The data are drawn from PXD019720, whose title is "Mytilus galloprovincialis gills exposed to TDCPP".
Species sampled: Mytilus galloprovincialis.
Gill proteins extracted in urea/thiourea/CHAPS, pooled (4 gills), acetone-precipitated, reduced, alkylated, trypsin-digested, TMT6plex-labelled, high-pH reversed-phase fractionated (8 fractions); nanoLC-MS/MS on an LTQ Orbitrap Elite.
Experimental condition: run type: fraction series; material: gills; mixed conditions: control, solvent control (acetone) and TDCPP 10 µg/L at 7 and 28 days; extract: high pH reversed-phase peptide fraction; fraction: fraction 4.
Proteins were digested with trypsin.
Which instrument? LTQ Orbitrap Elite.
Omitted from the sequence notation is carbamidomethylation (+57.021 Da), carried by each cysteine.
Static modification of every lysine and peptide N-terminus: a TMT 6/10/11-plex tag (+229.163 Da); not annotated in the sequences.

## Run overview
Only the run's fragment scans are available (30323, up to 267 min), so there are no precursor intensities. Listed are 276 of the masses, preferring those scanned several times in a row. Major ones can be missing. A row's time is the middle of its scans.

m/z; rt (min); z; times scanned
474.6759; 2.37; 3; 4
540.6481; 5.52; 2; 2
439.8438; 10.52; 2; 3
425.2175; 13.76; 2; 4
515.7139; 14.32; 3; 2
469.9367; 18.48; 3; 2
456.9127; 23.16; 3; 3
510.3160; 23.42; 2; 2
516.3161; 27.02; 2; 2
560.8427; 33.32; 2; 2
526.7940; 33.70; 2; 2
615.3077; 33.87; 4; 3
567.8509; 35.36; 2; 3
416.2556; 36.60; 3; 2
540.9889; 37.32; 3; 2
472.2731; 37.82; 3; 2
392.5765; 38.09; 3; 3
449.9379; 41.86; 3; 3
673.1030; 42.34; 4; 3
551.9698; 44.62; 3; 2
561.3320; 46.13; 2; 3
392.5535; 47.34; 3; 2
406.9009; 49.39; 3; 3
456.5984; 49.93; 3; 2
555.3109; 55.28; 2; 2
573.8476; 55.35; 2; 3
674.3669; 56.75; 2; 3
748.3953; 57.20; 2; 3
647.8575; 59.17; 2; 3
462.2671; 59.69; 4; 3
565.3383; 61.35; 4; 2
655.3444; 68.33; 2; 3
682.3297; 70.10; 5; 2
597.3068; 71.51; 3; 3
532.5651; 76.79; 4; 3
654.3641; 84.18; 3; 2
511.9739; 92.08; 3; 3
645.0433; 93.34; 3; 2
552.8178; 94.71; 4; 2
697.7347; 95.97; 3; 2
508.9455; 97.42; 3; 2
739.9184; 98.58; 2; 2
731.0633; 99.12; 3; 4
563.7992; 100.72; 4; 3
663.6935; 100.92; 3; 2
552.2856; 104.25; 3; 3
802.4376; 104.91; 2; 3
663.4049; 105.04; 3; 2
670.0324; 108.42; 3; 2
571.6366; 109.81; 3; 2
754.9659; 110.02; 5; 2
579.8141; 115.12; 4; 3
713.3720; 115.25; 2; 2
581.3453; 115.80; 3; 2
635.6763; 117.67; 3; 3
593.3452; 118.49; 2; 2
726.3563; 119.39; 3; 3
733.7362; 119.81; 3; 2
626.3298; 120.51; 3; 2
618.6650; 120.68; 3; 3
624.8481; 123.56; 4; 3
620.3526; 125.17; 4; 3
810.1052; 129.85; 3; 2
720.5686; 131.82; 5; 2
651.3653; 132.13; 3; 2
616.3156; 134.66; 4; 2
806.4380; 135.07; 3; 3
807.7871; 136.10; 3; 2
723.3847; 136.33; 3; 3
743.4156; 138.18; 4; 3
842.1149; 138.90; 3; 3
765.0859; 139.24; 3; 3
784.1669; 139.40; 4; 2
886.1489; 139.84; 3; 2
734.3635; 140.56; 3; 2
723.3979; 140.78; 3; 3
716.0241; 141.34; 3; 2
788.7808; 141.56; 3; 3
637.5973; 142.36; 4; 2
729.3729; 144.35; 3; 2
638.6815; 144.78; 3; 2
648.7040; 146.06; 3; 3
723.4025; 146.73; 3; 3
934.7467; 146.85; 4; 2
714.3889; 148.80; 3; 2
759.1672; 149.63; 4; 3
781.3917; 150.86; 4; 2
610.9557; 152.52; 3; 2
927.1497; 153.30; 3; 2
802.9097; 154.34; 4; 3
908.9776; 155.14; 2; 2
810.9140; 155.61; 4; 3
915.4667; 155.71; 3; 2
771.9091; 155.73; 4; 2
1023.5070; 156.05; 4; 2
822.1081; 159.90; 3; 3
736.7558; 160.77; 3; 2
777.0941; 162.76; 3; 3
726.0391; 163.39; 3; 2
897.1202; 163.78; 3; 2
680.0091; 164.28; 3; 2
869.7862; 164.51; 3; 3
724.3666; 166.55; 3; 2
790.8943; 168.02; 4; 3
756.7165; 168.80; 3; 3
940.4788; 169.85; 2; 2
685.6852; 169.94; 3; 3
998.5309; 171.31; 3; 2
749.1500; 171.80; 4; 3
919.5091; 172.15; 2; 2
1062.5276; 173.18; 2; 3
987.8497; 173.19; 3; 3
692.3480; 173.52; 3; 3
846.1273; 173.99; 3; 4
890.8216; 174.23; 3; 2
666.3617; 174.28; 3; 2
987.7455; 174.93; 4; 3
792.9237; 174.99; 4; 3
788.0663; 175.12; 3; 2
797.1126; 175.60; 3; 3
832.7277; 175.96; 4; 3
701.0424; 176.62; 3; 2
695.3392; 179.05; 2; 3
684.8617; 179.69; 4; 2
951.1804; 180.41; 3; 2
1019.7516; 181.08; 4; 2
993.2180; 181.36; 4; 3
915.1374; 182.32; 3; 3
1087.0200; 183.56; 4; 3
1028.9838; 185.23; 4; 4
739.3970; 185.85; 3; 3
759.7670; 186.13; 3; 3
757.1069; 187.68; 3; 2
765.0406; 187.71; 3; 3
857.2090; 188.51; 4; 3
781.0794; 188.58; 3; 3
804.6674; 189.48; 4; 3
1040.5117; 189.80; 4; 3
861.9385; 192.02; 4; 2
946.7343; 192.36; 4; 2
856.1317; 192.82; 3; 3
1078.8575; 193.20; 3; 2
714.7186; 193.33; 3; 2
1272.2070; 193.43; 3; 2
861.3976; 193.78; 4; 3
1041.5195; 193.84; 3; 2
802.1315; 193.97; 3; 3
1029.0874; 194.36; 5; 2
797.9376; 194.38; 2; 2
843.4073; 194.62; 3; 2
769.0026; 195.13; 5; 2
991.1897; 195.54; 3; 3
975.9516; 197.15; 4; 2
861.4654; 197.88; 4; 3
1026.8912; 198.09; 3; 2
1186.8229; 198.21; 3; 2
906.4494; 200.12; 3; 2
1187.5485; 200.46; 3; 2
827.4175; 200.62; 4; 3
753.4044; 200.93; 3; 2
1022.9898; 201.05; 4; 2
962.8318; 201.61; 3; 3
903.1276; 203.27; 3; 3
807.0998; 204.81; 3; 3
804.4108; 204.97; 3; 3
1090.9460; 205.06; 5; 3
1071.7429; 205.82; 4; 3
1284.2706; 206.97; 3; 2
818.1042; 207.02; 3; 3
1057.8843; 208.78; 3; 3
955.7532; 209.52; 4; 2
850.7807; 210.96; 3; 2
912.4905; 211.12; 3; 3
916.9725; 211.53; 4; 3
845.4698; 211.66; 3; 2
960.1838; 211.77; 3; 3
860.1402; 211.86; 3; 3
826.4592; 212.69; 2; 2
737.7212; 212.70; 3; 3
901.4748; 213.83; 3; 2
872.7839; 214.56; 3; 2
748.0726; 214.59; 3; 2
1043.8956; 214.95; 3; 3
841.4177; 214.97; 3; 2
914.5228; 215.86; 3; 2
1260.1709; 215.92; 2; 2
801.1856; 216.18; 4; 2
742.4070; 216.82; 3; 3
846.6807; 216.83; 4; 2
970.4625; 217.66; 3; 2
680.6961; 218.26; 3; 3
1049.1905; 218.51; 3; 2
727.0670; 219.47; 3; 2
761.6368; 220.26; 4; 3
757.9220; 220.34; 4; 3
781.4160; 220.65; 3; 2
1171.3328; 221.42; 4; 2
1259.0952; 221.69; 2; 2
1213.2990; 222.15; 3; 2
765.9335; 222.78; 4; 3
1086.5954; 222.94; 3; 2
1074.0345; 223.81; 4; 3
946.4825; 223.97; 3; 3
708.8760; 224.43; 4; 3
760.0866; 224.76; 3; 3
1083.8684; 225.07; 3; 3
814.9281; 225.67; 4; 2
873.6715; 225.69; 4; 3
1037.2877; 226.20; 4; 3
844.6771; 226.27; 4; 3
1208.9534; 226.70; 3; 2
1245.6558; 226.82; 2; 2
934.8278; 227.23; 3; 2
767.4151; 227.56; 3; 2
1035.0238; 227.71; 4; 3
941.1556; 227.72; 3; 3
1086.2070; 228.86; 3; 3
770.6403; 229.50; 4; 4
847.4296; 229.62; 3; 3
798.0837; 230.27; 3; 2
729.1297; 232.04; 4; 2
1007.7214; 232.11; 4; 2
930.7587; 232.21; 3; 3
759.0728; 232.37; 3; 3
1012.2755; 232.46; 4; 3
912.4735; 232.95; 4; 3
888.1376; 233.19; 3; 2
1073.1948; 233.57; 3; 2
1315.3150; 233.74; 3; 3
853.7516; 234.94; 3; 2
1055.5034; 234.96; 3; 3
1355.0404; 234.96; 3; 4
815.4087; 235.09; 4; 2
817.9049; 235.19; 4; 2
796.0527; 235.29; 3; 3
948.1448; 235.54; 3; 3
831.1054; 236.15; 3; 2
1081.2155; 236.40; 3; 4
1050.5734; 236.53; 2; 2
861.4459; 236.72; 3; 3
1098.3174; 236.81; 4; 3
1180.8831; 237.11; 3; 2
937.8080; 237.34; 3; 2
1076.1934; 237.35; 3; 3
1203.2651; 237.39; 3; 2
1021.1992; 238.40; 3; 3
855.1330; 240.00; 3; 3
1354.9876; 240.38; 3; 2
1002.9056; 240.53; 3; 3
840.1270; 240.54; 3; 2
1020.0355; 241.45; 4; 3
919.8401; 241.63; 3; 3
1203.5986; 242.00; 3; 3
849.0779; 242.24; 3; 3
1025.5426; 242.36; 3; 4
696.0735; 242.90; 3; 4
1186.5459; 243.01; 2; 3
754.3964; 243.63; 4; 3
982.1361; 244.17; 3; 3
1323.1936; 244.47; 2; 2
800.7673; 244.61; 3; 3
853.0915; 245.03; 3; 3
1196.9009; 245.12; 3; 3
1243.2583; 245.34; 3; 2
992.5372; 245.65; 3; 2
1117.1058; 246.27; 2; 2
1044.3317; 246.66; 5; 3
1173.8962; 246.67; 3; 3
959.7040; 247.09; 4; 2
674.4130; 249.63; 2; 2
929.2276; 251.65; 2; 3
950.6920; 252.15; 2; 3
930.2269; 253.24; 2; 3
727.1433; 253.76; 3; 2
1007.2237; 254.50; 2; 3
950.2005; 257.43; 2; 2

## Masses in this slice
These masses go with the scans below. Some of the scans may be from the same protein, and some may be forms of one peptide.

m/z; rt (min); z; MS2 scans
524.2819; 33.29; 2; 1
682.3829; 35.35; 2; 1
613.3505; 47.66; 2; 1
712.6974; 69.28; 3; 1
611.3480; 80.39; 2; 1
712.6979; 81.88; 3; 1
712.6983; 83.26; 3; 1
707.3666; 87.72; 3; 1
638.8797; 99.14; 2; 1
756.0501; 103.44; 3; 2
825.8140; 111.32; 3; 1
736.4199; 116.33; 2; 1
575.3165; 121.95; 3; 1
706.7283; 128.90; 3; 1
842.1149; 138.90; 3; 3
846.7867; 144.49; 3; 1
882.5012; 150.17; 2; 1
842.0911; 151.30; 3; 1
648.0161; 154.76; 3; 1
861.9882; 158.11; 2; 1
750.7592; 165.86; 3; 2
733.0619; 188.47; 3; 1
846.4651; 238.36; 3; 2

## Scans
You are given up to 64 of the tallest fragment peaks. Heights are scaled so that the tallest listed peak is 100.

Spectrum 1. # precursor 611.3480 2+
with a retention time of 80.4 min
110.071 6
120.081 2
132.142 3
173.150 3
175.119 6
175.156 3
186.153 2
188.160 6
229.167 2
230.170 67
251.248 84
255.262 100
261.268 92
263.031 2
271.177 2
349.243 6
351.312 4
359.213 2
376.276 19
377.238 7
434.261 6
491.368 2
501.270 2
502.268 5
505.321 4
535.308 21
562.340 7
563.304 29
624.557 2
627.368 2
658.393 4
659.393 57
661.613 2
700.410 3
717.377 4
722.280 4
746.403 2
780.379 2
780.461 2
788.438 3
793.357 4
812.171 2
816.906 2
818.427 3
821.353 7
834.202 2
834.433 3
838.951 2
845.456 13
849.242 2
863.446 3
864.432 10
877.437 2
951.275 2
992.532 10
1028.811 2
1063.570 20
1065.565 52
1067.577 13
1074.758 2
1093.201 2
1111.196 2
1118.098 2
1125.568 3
Ranked matches:
- FGEPGEK (high, 99%)
From: Collagen, type IX, alpha (MGAL_10B012587, A0A8B6GDL1)
Fragment matches: 120.081 = imm. F, 230.170 = tag ion, 349.243 = a1, 376.276 = y1, 377.238 = b1, 434.261 = b2, 505.321 = y2, 535.308 = a3, 562.340 = y3, 563.304 = b3, 659.393 = y4, 717.377 = b5, 788.438 = y5, 845.456 = y6

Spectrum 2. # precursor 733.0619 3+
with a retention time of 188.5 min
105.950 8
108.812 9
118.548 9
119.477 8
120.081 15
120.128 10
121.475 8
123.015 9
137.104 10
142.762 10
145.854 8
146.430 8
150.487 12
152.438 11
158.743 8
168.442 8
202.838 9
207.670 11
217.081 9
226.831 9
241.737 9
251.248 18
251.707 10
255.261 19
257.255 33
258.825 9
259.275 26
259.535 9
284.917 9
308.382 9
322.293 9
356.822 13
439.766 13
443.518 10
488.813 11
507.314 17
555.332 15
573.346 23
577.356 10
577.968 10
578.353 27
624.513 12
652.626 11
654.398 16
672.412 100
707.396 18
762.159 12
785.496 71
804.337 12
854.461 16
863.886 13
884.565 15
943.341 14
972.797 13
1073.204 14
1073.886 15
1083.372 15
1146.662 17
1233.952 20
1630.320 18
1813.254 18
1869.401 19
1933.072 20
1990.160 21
Ranked matches:
- ELTVIVADTGDFEAMK (fairly high, 90%)
From: Transaldolase (MGAL_10B014335, A0A8B6FQW6)
Fragment matches: 120.081 = imm. F, 507.314 = y2, 555.332 = b3-H2O, 573.346 = b3, 578.353 = y3, 654.398 = b4-H2O, 672.412 = b4, 707.396 = y4, 785.496 = b5, 854.461 = y5, 884.565 = b6

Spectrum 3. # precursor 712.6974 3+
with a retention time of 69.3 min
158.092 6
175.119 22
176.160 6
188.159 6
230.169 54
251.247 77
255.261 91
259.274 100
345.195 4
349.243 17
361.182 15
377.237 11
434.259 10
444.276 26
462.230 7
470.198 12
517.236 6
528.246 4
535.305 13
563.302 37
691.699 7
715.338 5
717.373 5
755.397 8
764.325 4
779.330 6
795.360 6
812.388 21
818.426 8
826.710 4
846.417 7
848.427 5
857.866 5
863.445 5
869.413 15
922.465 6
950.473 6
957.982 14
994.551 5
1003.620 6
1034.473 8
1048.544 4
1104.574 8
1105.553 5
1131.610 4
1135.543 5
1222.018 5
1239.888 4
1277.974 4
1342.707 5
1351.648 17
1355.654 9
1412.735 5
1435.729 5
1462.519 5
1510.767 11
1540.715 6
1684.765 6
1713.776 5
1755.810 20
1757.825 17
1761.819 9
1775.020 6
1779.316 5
Compared with scan 1, the neutral mass is about 914.39 Da heavier. Recurring here: that scan's b1, b2, b3 and b5.
Ranked matches:
- FGEPGEKGPP[Oxidation]GM[Oxidation]TGER (medium, 70%)
From: Collagen, type IX, alpha (MGAL_10B012587, A0A8B6GDL1), if the peptide is right
Fragment matches: 158.092 = y1-NH3, 175.119 = y1, 230.169 = tag ion, 349.243 = a1, 361.182 = y3, 377.237 = b1, 434.259 = b2, 462.230 = y4, 535.305 = a3, 563.302 = b3, 715.338 = y7-CH4SO, 717.373 = b5, 779.330 = y7, 812.388 = y8-CH4SO, 818.426 = a6, 846.417 = b6, 869.413 = y9-CH4SO, 1412.735 = y12-CH4SO

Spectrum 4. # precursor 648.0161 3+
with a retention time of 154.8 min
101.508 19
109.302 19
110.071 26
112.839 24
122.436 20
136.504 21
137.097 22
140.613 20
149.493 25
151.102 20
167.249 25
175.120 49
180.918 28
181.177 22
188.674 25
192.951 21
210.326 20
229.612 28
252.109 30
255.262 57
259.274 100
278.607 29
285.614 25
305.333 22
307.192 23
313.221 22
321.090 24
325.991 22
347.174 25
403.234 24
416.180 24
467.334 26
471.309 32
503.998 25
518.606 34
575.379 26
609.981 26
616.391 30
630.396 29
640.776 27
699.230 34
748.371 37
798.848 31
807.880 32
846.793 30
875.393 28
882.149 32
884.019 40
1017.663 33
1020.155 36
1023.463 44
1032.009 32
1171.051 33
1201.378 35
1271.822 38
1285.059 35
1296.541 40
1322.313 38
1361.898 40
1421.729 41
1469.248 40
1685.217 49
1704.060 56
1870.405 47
Ranked matches: unknown

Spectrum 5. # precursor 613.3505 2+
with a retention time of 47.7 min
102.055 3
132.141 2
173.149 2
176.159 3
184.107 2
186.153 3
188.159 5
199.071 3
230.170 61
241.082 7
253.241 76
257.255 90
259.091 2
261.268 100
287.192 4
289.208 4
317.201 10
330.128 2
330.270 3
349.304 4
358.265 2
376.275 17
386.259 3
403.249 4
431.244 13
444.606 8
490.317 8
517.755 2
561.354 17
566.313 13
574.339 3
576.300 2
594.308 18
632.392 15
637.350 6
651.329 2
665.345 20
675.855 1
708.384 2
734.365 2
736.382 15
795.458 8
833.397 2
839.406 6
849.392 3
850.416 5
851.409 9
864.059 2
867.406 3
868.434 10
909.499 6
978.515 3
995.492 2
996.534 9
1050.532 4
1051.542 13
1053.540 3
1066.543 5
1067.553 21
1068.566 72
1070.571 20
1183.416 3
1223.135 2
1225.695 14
Ranked matches:
- SNYAANK (high, 99%)
From: Uncharacterized protein (MGAL_10B029061, A0A8B6CEW4)
Fragment matches: 230.170 = tag ion, 289.208 = a1, 317.201 = b1, 358.265 = y1-H2O, 376.275 = y1, 403.249 = a2, 431.244 = b2, 490.317 = y2, 561.354 = y3, 566.313 = a3, 576.300 = b3-H2O, 594.308 = b3, 632.392 = y4, 637.350 = a4, 665.345 = b4, 708.384 = a5, 736.382 = b5, 795.458 = y5, 833.397 = b6-NH3, 850.416 = b6, 909.499 = y6, 1225.695 = precursor

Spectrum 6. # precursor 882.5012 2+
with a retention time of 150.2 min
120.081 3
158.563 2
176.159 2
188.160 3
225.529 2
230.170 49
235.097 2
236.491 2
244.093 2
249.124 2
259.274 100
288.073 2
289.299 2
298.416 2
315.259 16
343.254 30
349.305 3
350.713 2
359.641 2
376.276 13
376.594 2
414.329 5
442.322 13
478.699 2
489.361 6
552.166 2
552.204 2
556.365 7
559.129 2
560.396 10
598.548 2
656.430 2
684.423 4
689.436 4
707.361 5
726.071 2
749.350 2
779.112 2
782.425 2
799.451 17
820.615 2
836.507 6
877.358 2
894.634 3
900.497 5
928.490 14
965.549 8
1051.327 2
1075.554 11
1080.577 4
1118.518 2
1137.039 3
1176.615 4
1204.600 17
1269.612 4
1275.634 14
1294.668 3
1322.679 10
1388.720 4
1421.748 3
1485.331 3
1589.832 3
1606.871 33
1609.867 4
Ranked matches:
- LVNQDEFEALK (high, 99%)
From: Thioredoxin (MGAL_10B075704, A0A8B6HLR6)
Fragment matches: 120.081 = imm. F, 230.170 = tag ion, 244.093 = int QD, 315.259 = a1, 343.254 = b1, 376.276 = y1, 414.329 = a2, 442.322 = b2, 489.361 = y2, 556.365 = b3, 560.396 = y3, 656.430 = a4, 684.423 = b4, 689.436 = y4, 782.425 = b5-NH3, 799.451 = b5, 836.507 = y5, 900.497 = a6, 928.490 = b6, 965.549 = y6, 1075.554 = b7, 1080.577 = y7, 1176.615 = a8, 1204.600 = b8, 1275.634 = b9, 1322.679 = y9, 1388.720 = b10, 1421.748 = y10

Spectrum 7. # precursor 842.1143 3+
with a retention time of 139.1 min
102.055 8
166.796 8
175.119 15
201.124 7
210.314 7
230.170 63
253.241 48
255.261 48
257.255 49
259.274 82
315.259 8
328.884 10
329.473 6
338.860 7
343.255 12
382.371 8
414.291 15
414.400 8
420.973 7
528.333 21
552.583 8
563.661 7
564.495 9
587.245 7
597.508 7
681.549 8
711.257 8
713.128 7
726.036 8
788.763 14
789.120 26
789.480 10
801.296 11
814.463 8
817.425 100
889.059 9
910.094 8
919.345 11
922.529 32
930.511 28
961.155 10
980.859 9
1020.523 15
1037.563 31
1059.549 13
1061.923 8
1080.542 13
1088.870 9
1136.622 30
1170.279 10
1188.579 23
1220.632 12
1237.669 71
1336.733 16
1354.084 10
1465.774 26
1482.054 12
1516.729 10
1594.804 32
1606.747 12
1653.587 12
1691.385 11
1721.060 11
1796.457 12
Ranked matches:
- LANSSDLEEVTVDENKFR (high, 99%)
From: Transaldolase (MGAL_10B014335, A0A8B6FQW6)
Fragment matches: 102.055 = imm. E, 175.119 = y1, 201.124 = int VT, 230.170 = tag ion, 315.259 = a1, 343.255 = b1, 414.291 = b2, 528.333 = b3, 817.425 = b6, 922.529 = y5, 930.511 = b7, 1020.523 = y6-NH3, 1037.563 = y6, 1059.549 = b8, 1136.622 = y7, 1188.579 = b9, 1220.632 = y8-NH3, 1237.669 = y8, 1336.733 = y9, 1465.774 = y10, 1594.804 = y11

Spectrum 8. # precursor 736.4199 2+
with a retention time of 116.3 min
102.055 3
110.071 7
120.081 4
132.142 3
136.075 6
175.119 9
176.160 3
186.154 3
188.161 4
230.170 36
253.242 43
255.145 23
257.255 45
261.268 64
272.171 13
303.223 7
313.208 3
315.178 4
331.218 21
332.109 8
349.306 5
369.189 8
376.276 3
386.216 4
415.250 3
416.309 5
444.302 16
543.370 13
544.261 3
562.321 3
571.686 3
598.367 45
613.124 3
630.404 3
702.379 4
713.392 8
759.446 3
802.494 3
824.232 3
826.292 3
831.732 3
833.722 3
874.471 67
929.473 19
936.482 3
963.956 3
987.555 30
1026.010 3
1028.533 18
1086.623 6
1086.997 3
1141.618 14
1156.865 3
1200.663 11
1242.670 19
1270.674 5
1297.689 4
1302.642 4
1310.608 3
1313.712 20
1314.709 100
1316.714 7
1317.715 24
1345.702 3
Ranked matches:
- TLVSEDLVNPR (high, 99%)
From: Nidogen (Entactin) (MGAL_10B075923, A0A8B6DPC7)
Fragment matches: 102.055 = imm. E, 175.119 = y1, 230.170 = tag ion, 255.145 = y2-NH3, 272.171 = y2, 303.223 = a1, 331.218 = b1, 332.109 = int SED, 369.189 = y3-NH3, 386.216 = y3, 416.309 = a2, 444.302 = b2, 543.370 = b3, 598.367 = y5, 630.404 = b4, 713.392 = y6, 759.446 = b5, 874.471 = b6, 929.473 = y8, 987.555 = b7, 1028.533 = y9, 1086.623 = b8, 1141.618 = y10, 1200.663 = b9

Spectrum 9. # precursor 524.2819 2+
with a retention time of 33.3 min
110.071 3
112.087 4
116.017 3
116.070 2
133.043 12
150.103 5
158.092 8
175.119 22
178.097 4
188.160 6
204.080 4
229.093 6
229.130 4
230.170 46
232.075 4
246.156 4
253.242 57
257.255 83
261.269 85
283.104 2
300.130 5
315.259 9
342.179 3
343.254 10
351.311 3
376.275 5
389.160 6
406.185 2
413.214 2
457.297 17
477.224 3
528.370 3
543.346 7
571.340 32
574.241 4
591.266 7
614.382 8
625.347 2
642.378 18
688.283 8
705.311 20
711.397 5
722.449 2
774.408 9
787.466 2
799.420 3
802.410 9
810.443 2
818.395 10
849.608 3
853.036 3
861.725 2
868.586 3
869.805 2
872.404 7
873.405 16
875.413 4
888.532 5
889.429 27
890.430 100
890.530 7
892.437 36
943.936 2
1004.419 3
Ranked matches:
- INNACAR (high, 99%)
From: Nidogen (Entactin) (MGAL_10B075923, A0A8B6DPC7)
Fragment matches: 112.087 = imm. R-NH3, 133.043 = imm. C(cam), 158.092 = y1-NH3, 175.119 = y1, 229.130 = y2-NH3, 230.170 = tag ion, 246.156 = y2, 300.130 = int NNA, 315.259 = a1, 343.254 = b1, 389.160 = y3-NH3, 406.185 = y3, 457.297 = b2, 477.224 = y4, 543.346 = a3, 571.340 = b3, 574.241 = y5-NH3, 591.266 = y5, 614.382 = a4, 625.347 = b4-NH3, 642.378 = b4, 688.283 = y6-NH3, 705.311 = y6, 774.408 = a5, 802.410 = b5

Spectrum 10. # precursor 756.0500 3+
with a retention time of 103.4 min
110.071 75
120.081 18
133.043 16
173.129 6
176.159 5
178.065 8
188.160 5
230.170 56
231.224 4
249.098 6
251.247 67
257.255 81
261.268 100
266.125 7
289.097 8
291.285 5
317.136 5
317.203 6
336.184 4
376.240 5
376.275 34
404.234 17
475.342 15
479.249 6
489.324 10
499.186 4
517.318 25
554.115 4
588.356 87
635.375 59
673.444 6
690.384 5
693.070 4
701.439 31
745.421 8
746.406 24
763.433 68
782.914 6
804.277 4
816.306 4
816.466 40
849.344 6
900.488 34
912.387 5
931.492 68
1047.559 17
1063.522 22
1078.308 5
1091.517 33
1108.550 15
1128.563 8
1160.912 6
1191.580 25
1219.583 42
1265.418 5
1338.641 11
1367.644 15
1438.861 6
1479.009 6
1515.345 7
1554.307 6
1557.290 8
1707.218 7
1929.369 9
Ranked matches:
- SSIAIDDCQFHQCVK (high, 99%)
From: AP-2 complex subunit mu-1 (MGAL_10B056133, A0A8B6FEC1)
Fragment matches: 110.071 = imm. H, 120.081 = imm. F, 133.043 = imm. C(cam), 230.170 = tag ion, 266.125 = int HQ, 289.097 = int CQ, 317.203 = b1, 376.240 = a2, 376.275 = y1, 404.234 = b2, 475.342 = y2, 489.324 = a3, 517.318 = b3, 588.356 = b4, 635.375 = y3, 673.444 = a5, 701.439 = b5, 745.421 = y4-H2O, 746.406 = y4-NH3, 763.433 = y4, 816.466 = b6, 900.488 = y5, 931.492 = b7, 1047.559 = y6, 1063.522 = a8, 1091.517 = b8, 1191.580 = a9, 1219.583 = b9

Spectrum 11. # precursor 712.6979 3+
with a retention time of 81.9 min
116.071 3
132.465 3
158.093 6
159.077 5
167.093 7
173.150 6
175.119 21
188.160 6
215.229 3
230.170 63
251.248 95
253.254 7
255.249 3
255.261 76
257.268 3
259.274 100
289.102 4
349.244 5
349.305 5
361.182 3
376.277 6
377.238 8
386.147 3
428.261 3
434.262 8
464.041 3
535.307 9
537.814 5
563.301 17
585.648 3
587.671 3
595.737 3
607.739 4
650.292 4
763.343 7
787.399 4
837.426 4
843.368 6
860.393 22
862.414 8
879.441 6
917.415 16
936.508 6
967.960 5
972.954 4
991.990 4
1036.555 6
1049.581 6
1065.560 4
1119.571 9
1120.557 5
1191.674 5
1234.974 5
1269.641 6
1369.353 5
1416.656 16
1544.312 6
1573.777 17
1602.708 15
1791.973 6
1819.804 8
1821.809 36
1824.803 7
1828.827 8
Compared with scan 1, the neutral mass is about 914.39 Da heavier. Shared peaks include scan 1's b1, b2 and b3. Moved by the same mass: that scan's y4 to 1573.777 (y13 here).
Ranked matches:
- FGEP[Oxidation]GEKGPP[Oxidation]GMTGER (medium, 70%)
From: Collagen, type IX, alpha (MGAL_10B012587, A0A8B6GDL1), if the peptide is right
Fragment matches: 158.093 = y1-NH3, 175.119 = y1, 230.170 = tag ion, 349.244 = a1, 361.182 = y3, 377.238 = b1, 434.262 = b2, 535.307 = a3, 563.301 = b3, 650.292 = y6, 763.343 = y7, 787.399 = y13²⁺, 843.368 = y8-NH3, 860.393 = y8, 862.414 = b6, 879.441 = b13-H2O²⁺, 917.415 = y9, 1573.777 = y13

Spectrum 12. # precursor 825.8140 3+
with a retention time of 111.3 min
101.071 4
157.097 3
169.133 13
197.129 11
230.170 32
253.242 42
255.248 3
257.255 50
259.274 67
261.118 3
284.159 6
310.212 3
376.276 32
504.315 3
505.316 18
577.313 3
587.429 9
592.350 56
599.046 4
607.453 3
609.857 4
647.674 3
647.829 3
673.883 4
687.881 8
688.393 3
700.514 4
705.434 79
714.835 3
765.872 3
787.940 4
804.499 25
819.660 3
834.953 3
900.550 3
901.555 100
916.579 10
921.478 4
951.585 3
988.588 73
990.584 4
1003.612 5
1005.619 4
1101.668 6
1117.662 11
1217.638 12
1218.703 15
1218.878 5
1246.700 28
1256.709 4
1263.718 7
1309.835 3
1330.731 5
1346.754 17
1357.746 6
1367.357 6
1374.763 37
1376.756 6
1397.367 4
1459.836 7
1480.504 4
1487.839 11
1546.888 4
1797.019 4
Ranked matches:
- KLSESNEQISPVLSEK (high, 99%)
From: Transaldolase (MGAL_10B014335, A0A8B6FQW6)
Fragment matches: 101.071 = imm. Q, 169.133 = int PV-CO, 197.129 = int PV, 230.170 = tag ion, 284.159 = int SPV, 310.212 = int PVL, 376.276 = y1, 505.316 = y2, 587.429 = b1, 592.350 = y3, 687.881 = b8²⁺, 700.514 = b2, 705.434 = y4, 787.940 = b10²⁺, 804.499 = y5, 901.555 = y6, 916.579 = b4, 988.588 = y7, 1003.612 = b5, 1101.668 = y8, 1117.662 = b6, 1218.703 = a7, 1246.700 = b7, 1357.746 = b8-NH3, 1374.763 = b8, 1487.839 = b9

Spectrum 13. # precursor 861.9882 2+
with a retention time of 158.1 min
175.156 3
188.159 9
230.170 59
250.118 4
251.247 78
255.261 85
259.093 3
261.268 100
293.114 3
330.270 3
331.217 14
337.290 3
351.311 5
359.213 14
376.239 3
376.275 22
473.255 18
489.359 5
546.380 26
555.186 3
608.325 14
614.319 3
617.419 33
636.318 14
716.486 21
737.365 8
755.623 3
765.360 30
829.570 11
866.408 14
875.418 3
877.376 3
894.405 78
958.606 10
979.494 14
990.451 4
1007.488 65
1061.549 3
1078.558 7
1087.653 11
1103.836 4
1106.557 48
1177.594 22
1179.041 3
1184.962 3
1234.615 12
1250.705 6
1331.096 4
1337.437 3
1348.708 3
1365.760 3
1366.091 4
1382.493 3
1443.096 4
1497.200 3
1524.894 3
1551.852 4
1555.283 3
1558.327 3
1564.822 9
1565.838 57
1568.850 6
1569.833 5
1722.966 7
Ranked matches:
- ENYEELVAGLK (high, 99%)
From: Collagen, type IX, alpha (MGAL_10B012587, A0A8B6GDL1)
Fragment matches: 230.170 = tag ion, 259.093 = int EE, 293.114 = int YE, 331.217 = a1, 359.213 = b1, 376.275 = y1, 473.255 = b2, 489.359 = y2, 546.380 = y3, 608.325 = a3, 617.419 = y4, 636.318 = b3, 716.486 = y5, 737.365 = a4, 765.360 = b4, 829.570 = y6, 866.408 = a5, 877.376 = b5-NH3, 894.405 = b5, 958.606 = y7, 979.494 = a6, 1007.488 = b6, 1078.558 = a7, 1087.653 = y8, 1106.557 = b7, 1177.594 = b8, 1234.615 = b9, 1722.966 = precursor

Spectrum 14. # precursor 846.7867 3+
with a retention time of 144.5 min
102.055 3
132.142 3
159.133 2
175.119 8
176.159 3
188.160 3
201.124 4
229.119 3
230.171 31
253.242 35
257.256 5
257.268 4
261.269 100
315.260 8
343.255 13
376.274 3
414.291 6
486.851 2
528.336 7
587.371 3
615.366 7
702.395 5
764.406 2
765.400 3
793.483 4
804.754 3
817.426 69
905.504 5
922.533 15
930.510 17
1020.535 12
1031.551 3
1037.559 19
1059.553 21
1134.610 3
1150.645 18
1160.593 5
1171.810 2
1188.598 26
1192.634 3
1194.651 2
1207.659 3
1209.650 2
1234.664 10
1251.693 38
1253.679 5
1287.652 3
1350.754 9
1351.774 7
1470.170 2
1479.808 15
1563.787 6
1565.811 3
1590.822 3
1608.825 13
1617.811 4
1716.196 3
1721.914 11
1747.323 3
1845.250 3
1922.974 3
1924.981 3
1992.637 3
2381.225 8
Ranked matches: none found

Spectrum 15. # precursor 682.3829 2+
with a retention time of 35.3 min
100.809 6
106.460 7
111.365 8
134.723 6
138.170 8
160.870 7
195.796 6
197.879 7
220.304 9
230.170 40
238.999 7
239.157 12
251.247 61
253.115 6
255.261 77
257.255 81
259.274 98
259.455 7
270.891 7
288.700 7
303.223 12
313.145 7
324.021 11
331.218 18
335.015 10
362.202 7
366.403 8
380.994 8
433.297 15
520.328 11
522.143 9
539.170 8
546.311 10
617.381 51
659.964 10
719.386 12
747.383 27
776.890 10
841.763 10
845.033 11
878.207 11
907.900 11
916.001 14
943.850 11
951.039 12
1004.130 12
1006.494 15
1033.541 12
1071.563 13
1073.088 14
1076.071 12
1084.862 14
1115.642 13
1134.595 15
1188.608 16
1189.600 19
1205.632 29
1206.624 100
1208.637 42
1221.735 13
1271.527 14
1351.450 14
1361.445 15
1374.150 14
Ranked matches:
- TTNSNPSGK (fairly high, 90%)
From: AP-2 complex subunit mu-1 (MGAL_10B056133, A0A8B6FEC1)
Fragment matches: 230.170 = tag ion, 303.223 = a1, 331.218 = b1, 433.297 = y2, 520.328 = y3, 546.311 = b3, 617.381 = y4, 719.386 = a5, 747.383 = b5, 1033.541 = y8

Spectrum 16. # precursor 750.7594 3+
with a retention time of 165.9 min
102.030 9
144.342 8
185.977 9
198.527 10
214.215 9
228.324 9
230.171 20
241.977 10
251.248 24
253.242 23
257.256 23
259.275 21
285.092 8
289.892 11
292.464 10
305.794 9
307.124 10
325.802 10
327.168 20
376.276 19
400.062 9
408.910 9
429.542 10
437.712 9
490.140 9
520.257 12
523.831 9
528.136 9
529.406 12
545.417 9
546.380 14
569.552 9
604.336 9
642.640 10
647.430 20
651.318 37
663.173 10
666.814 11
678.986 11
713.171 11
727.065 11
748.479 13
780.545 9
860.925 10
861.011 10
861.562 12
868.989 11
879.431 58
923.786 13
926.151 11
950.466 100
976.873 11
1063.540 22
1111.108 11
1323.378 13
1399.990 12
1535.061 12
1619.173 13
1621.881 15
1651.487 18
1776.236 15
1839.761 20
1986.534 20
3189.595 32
Ranked matches:
- EYEVEAIPTQITTGLK (high, 99%)
From: Uncharacterized protein (MGAL_10B029061, A0A8B6CEW4)
Fragment matches: 230.171 = tag ion, 327.168 = int PTQ, 376.276 = y1, 546.380 = y3, 647.430 = y4, 651.318 = b3, 748.479 = y5, 861.562 = y6, 879.431 = b5, 950.466 = b6

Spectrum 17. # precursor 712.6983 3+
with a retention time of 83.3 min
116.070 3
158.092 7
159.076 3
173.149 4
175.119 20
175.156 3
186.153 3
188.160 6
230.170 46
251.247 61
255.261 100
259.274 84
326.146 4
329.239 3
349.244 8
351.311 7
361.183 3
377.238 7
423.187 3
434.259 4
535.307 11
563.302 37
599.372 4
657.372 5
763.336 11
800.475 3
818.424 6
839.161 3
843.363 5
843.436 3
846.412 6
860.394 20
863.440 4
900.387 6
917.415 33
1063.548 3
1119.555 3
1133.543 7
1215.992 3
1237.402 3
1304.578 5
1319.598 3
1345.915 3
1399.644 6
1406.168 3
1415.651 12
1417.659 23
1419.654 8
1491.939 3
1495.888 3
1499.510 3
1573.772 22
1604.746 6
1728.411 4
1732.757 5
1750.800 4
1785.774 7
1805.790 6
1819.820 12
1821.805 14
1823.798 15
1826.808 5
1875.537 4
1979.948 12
Compared with scan 1, this peptide measures about 914.39 Da heavier. The peaks in common include that scan's b1, b2 and b3. Shifted by that mass: scan 1's y4 to 1573.772 (y13 here).
Ranked matches:
- FGEP[Oxidation]GEKGPP[Oxidation]GMTGER (low, 60%)
- FGEP[Oxidation]GEKGPPGM[Oxidation]TGER (very low, 15%)
The fragments leave the site open.
From: Collagen, type IX, alpha (MGAL_10B012587, A0A8B6GDL1), if the peptide is right
Fragment matches for the first candidate: 158.092 = y1-NH3, 175.119 = y1, 230.170 = tag ion, 349.244 = a1, 361.183 = y3, 377.238 = b1, 434.259 = b2, 535.307 = a3, 563.302 = b3, 657.372 = int P[Oxidation]GEK, 763.336 = y7, 843.363 = y8-NH3, 860.394 = y8, 900.387 = y9-NH3, 917.415 = y9, 1573.772 = y13

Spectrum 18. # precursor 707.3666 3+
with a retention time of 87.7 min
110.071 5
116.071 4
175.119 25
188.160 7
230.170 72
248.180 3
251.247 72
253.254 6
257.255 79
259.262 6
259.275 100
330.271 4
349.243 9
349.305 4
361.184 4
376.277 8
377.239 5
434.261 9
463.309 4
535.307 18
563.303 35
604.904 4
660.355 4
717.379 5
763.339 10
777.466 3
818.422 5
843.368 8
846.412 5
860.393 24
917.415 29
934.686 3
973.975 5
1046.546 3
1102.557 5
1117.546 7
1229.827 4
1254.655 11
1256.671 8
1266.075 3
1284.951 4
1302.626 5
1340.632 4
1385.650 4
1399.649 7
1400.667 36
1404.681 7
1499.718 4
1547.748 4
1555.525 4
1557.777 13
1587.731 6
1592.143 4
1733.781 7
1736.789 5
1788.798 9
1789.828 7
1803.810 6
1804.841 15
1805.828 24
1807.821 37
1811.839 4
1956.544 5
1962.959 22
Relative to scan 1, this peptide measures about 898.40 Da heavier. Recurring here: that scan's b1, b2, b3 and b5. Moved by the same mass: that scan's y4 to 1557.777 (y13 here).
Ranked matches:
- FGEPGEKGPPGM[Oxidation]TGER (high, 98%)
From: Collagen, type IX, alpha (MGAL_10B012587, A0A8B6GDL1)
Fragment matches: 175.119 = y1, 230.170 = tag ion, 349.243 = a1, 361.184 = y3, 377.239 = b1, 434.261 = b2, 535.307 = a3, 563.303 = b3, 660.355 = b4, 717.379 = b5, 763.339 = y7, 818.422 = a6, 843.368 = y8-NH3, 846.412 = b6, 860.393 = y8, 917.415 = y9, 1256.671 = y10-H2O, 1557.777 = y13

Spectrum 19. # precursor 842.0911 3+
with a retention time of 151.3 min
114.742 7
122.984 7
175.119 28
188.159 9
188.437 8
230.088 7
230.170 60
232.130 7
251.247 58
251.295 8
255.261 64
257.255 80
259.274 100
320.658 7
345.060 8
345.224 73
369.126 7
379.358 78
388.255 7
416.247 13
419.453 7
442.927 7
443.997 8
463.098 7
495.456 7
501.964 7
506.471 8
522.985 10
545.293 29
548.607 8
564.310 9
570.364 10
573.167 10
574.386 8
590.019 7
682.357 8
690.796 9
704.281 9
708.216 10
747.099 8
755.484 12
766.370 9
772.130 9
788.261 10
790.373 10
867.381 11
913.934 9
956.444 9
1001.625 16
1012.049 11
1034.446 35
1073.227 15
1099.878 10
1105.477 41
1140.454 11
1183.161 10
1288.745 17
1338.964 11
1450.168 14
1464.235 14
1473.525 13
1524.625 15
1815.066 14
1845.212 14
Ranked matches:
- WEMNEDAMATDKLADGIR (high, 99%)
From: Transaldolase (MGAL_10B014335, A0A8B6FQW6)
Fragment matches: 175.119 = y1, 230.170 = tag ion, 345.224 = y3, 388.255 = a1, 416.247 = b1, 545.293 = b2, 790.373 = b4, 1001.625 = y7, 1034.446 = b6, 1105.477 = b7, 1288.745 = y10

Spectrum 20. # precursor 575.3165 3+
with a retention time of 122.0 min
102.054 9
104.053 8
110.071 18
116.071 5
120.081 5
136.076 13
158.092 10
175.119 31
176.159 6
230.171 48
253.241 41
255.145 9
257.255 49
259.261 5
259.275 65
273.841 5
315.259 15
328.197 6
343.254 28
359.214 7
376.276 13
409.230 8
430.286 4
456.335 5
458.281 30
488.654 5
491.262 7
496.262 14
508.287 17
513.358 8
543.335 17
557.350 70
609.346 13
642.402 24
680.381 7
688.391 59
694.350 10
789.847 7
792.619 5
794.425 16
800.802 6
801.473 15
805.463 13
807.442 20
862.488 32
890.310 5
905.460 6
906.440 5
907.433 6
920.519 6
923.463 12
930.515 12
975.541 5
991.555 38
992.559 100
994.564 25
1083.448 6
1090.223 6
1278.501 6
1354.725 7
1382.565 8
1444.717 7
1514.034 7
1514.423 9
Ranked matches:
- EVVMLENAISHPR (high, 99%)
From: Serine/threonine kinase 17 (MGAL_10B088191, A0A8B6EGY7)
Fragment matches: 102.054 = imm. E, 104.053 = imm. M, 110.071 = imm. H, 158.092 = y1-NH3, 175.119 = y1, 230.171 = tag ion, 255.145 = y2-NH3, 359.214 = b1, 409.230 = y3, 430.286 = a2, 458.281 = b2, 496.262 = y4, 557.350 = b3, 609.346 = y5, 680.381 = y6, 688.391 = b4, 794.425 = y7, 801.473 = b5, 905.460 = y8-H2O, 906.440 = y8-NH3, 923.463 = y8, 930.515 = b6

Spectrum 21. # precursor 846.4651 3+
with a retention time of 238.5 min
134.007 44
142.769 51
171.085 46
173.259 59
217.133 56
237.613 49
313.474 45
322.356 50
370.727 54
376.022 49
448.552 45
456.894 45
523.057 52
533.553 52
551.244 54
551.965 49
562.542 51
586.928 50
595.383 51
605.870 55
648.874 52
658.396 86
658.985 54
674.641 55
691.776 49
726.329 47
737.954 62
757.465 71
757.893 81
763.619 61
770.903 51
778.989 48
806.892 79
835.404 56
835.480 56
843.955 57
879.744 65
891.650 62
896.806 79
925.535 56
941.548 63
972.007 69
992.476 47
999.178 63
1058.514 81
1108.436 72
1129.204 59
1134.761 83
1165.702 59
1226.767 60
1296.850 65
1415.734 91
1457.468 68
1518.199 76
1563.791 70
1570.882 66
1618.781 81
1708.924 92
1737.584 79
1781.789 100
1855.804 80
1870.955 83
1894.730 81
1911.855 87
Ranked matches: none found

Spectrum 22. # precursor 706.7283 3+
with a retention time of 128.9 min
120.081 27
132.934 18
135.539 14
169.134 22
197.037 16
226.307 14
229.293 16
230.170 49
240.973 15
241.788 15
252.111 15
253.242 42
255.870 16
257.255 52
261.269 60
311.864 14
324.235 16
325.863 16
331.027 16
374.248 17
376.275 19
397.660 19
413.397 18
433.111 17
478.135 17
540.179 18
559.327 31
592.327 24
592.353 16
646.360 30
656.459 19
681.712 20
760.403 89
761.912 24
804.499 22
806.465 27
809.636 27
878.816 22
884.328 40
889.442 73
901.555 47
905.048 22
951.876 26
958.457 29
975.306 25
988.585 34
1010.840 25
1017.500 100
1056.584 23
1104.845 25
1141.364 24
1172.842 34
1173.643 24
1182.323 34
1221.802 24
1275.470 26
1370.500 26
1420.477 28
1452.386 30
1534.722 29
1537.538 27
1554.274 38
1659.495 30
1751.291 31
Against scan 12, this peptide measures about 357.26 Da lighter. Shared peaks include scan 12's y1, y3, y5, y6 and y7. Shifted by that mass: scan 12's b4 to 559.327 (b3 here), b5 to 646.360 (b4 here), b6 to 760.403 (b5 here), b7 to 889.442 (b6 here), b8 to 1017.500 (b7 here).
Ranked matches:
- LSESNEQISPVLSEK (high, 99%)
From: Transaldolase (MGAL_10B014335, A0A8B6FQW6)
Fragment matches: 230.170 = tag ion, 376.275 = y1, 559.327 = b3, 592.353 = y3, 646.360 = b4, 760.403 = b5, 804.499 = y5, 889.442 = b6, 901.555 = y6, 988.585 = y7, 1017.500 = b7

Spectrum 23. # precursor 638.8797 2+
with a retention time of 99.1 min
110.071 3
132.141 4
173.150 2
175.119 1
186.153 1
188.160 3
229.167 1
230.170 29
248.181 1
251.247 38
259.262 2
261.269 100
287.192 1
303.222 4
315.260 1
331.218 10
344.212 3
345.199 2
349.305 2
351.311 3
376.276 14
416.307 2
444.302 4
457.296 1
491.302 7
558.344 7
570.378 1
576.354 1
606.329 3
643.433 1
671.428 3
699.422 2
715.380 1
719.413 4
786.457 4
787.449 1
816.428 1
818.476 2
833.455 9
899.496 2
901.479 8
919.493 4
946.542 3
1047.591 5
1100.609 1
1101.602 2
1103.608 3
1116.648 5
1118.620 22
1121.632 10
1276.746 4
Ranked matches:
- TLNIDDK (high, 99%)
From: Laminin EGF-like domain-containing protein (AM593_02857, A0A3L5TWL4)
Fragment matches: 230.170 = tag ion, 303.222 = a1, 331.218 = b1, 376.276 = y1, 416.307 = a2, 444.302 = b2, 491.302 = y2, 558.344 = b3, 606.329 = y3, 643.433 = a4, 671.428 = b4, 719.413 = y4, 786.457 = b5, 816.428 = y5-NH3, 833.455 = y5, 901.479 = b6, 946.542 = y6, 1276.746 = precursor

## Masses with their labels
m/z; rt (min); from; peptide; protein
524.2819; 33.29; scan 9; INNACAR; Nidogen (Entactin) (A0A8B6DPC7)
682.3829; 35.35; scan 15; TTNSNPSGK; AP-2 complex subunit mu-1 (A0A8B6FEC1)
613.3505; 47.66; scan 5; SNYAANK; Uncharacterized protein (A0A8B6CEW4)
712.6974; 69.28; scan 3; FGEPGEKGPP[Oxidation]GM[Oxidation]TGER (uncertain); Collagen, type IX, alpha (A0A8B6GDL1), if the peptide is right
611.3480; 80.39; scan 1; FGEPGEK; Collagen, type IX, alpha (A0A8B6GDL1)
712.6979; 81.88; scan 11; FGEP[Oxidation]GEKGPP[Oxidation]GMTGER (uncertain); Collagen, type IX, alpha (A0A8B6GDL1), if the peptide is right
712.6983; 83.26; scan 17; FGEP[Oxidation]GEKGPP[Oxidation]GMTGER (uncertain); Collagen, type IX, alpha (A0A8B6GDL1), if the peptide is right
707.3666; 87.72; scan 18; FGEPGEKGPPGM[Oxidation]TGER; Collagen, type IX, alpha (A0A8B6GDL1)
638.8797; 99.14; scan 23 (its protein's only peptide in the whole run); TLNIDDK; Laminin EGF-like domain-containing protein (A0A3L5TWL4) (rests on one peptide)
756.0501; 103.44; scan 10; SSIAIDDCQFHQCVK; AP-2 complex subunit mu-1 (A0A8B6FEC1)
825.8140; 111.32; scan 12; KLSESNEQISPVLSEK; Transaldolase (A0A8B6FQW6)
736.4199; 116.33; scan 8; TLVSEDLVNPR; Nidogen (Entactin) (A0A8B6DPC7)
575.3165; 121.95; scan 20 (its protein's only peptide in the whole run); EVVMLENAISHPR; Serine/threonine kinase 17 (A0A8B6EGY7) (rests on one peptide)
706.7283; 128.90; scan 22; LSESNEQISPVLSEK; Transaldolase (A0A8B6FQW6)
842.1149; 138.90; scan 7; LANSSDLEEVTVDENKFR; Transaldolase (A0A8B6FQW6)
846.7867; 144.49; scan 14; not assigned; -
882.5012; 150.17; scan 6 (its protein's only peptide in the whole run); LVNQDEFEALK; Thioredoxin (A0A8B6HLR6) (rests on one peptide)
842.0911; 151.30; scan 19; WEMNEDAMATDKLADGIR; Transaldolase (A0A8B6FQW6)
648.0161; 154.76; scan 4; not assigned; -
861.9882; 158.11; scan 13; ENYEELVAGLK; Collagen, type IX, alpha (A0A8B6GDL1)
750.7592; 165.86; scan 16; EYEVEAIPTQITTGLK; Uncharacterized protein (A0A8B6CEW4)
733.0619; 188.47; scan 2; ELTVIVADTGDFEAMK; Transaldolase (A0A8B6FQW6)
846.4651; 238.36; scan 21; not assigned; -

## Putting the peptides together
- Scans 1, 13 and 18: 3 peptides of Collagen, type IX, alpha (MGAL_10B012587, A0A8B6GDL1). These scans cover residues 842-852 and 872-887 of its 1000 residues. Scans 3, 11 and 17 may belong here too.
- Scans 2, 7, 12, 19 and 22: 5 peptides of Transaldolase (MGAL_10B014335, A0A8B6FQW6). These scans cover residues 19-34 and 261-312 of its 330 residues.
- Scans 5 and 16: 2 peptides of Uncharacterized protein (MGAL_10B029061, A0A8B6CEW4). These scans cover residues 195-201 and 211-226 of its 323 residues.
- Scans 8 and 9: 2 peptides of Nidogen (Entactin) (MGAL_10B075923, A0A8B6DPC7). These scans cover residues 468-478 and 622-628 of its 667 residues.
- Scans 10 and 15: 2 peptides of AP-2 complex subunit mu-1 (MGAL_10B056133, A0A8B6FEC1). These scans cover residues 233-256 of its 282 residues.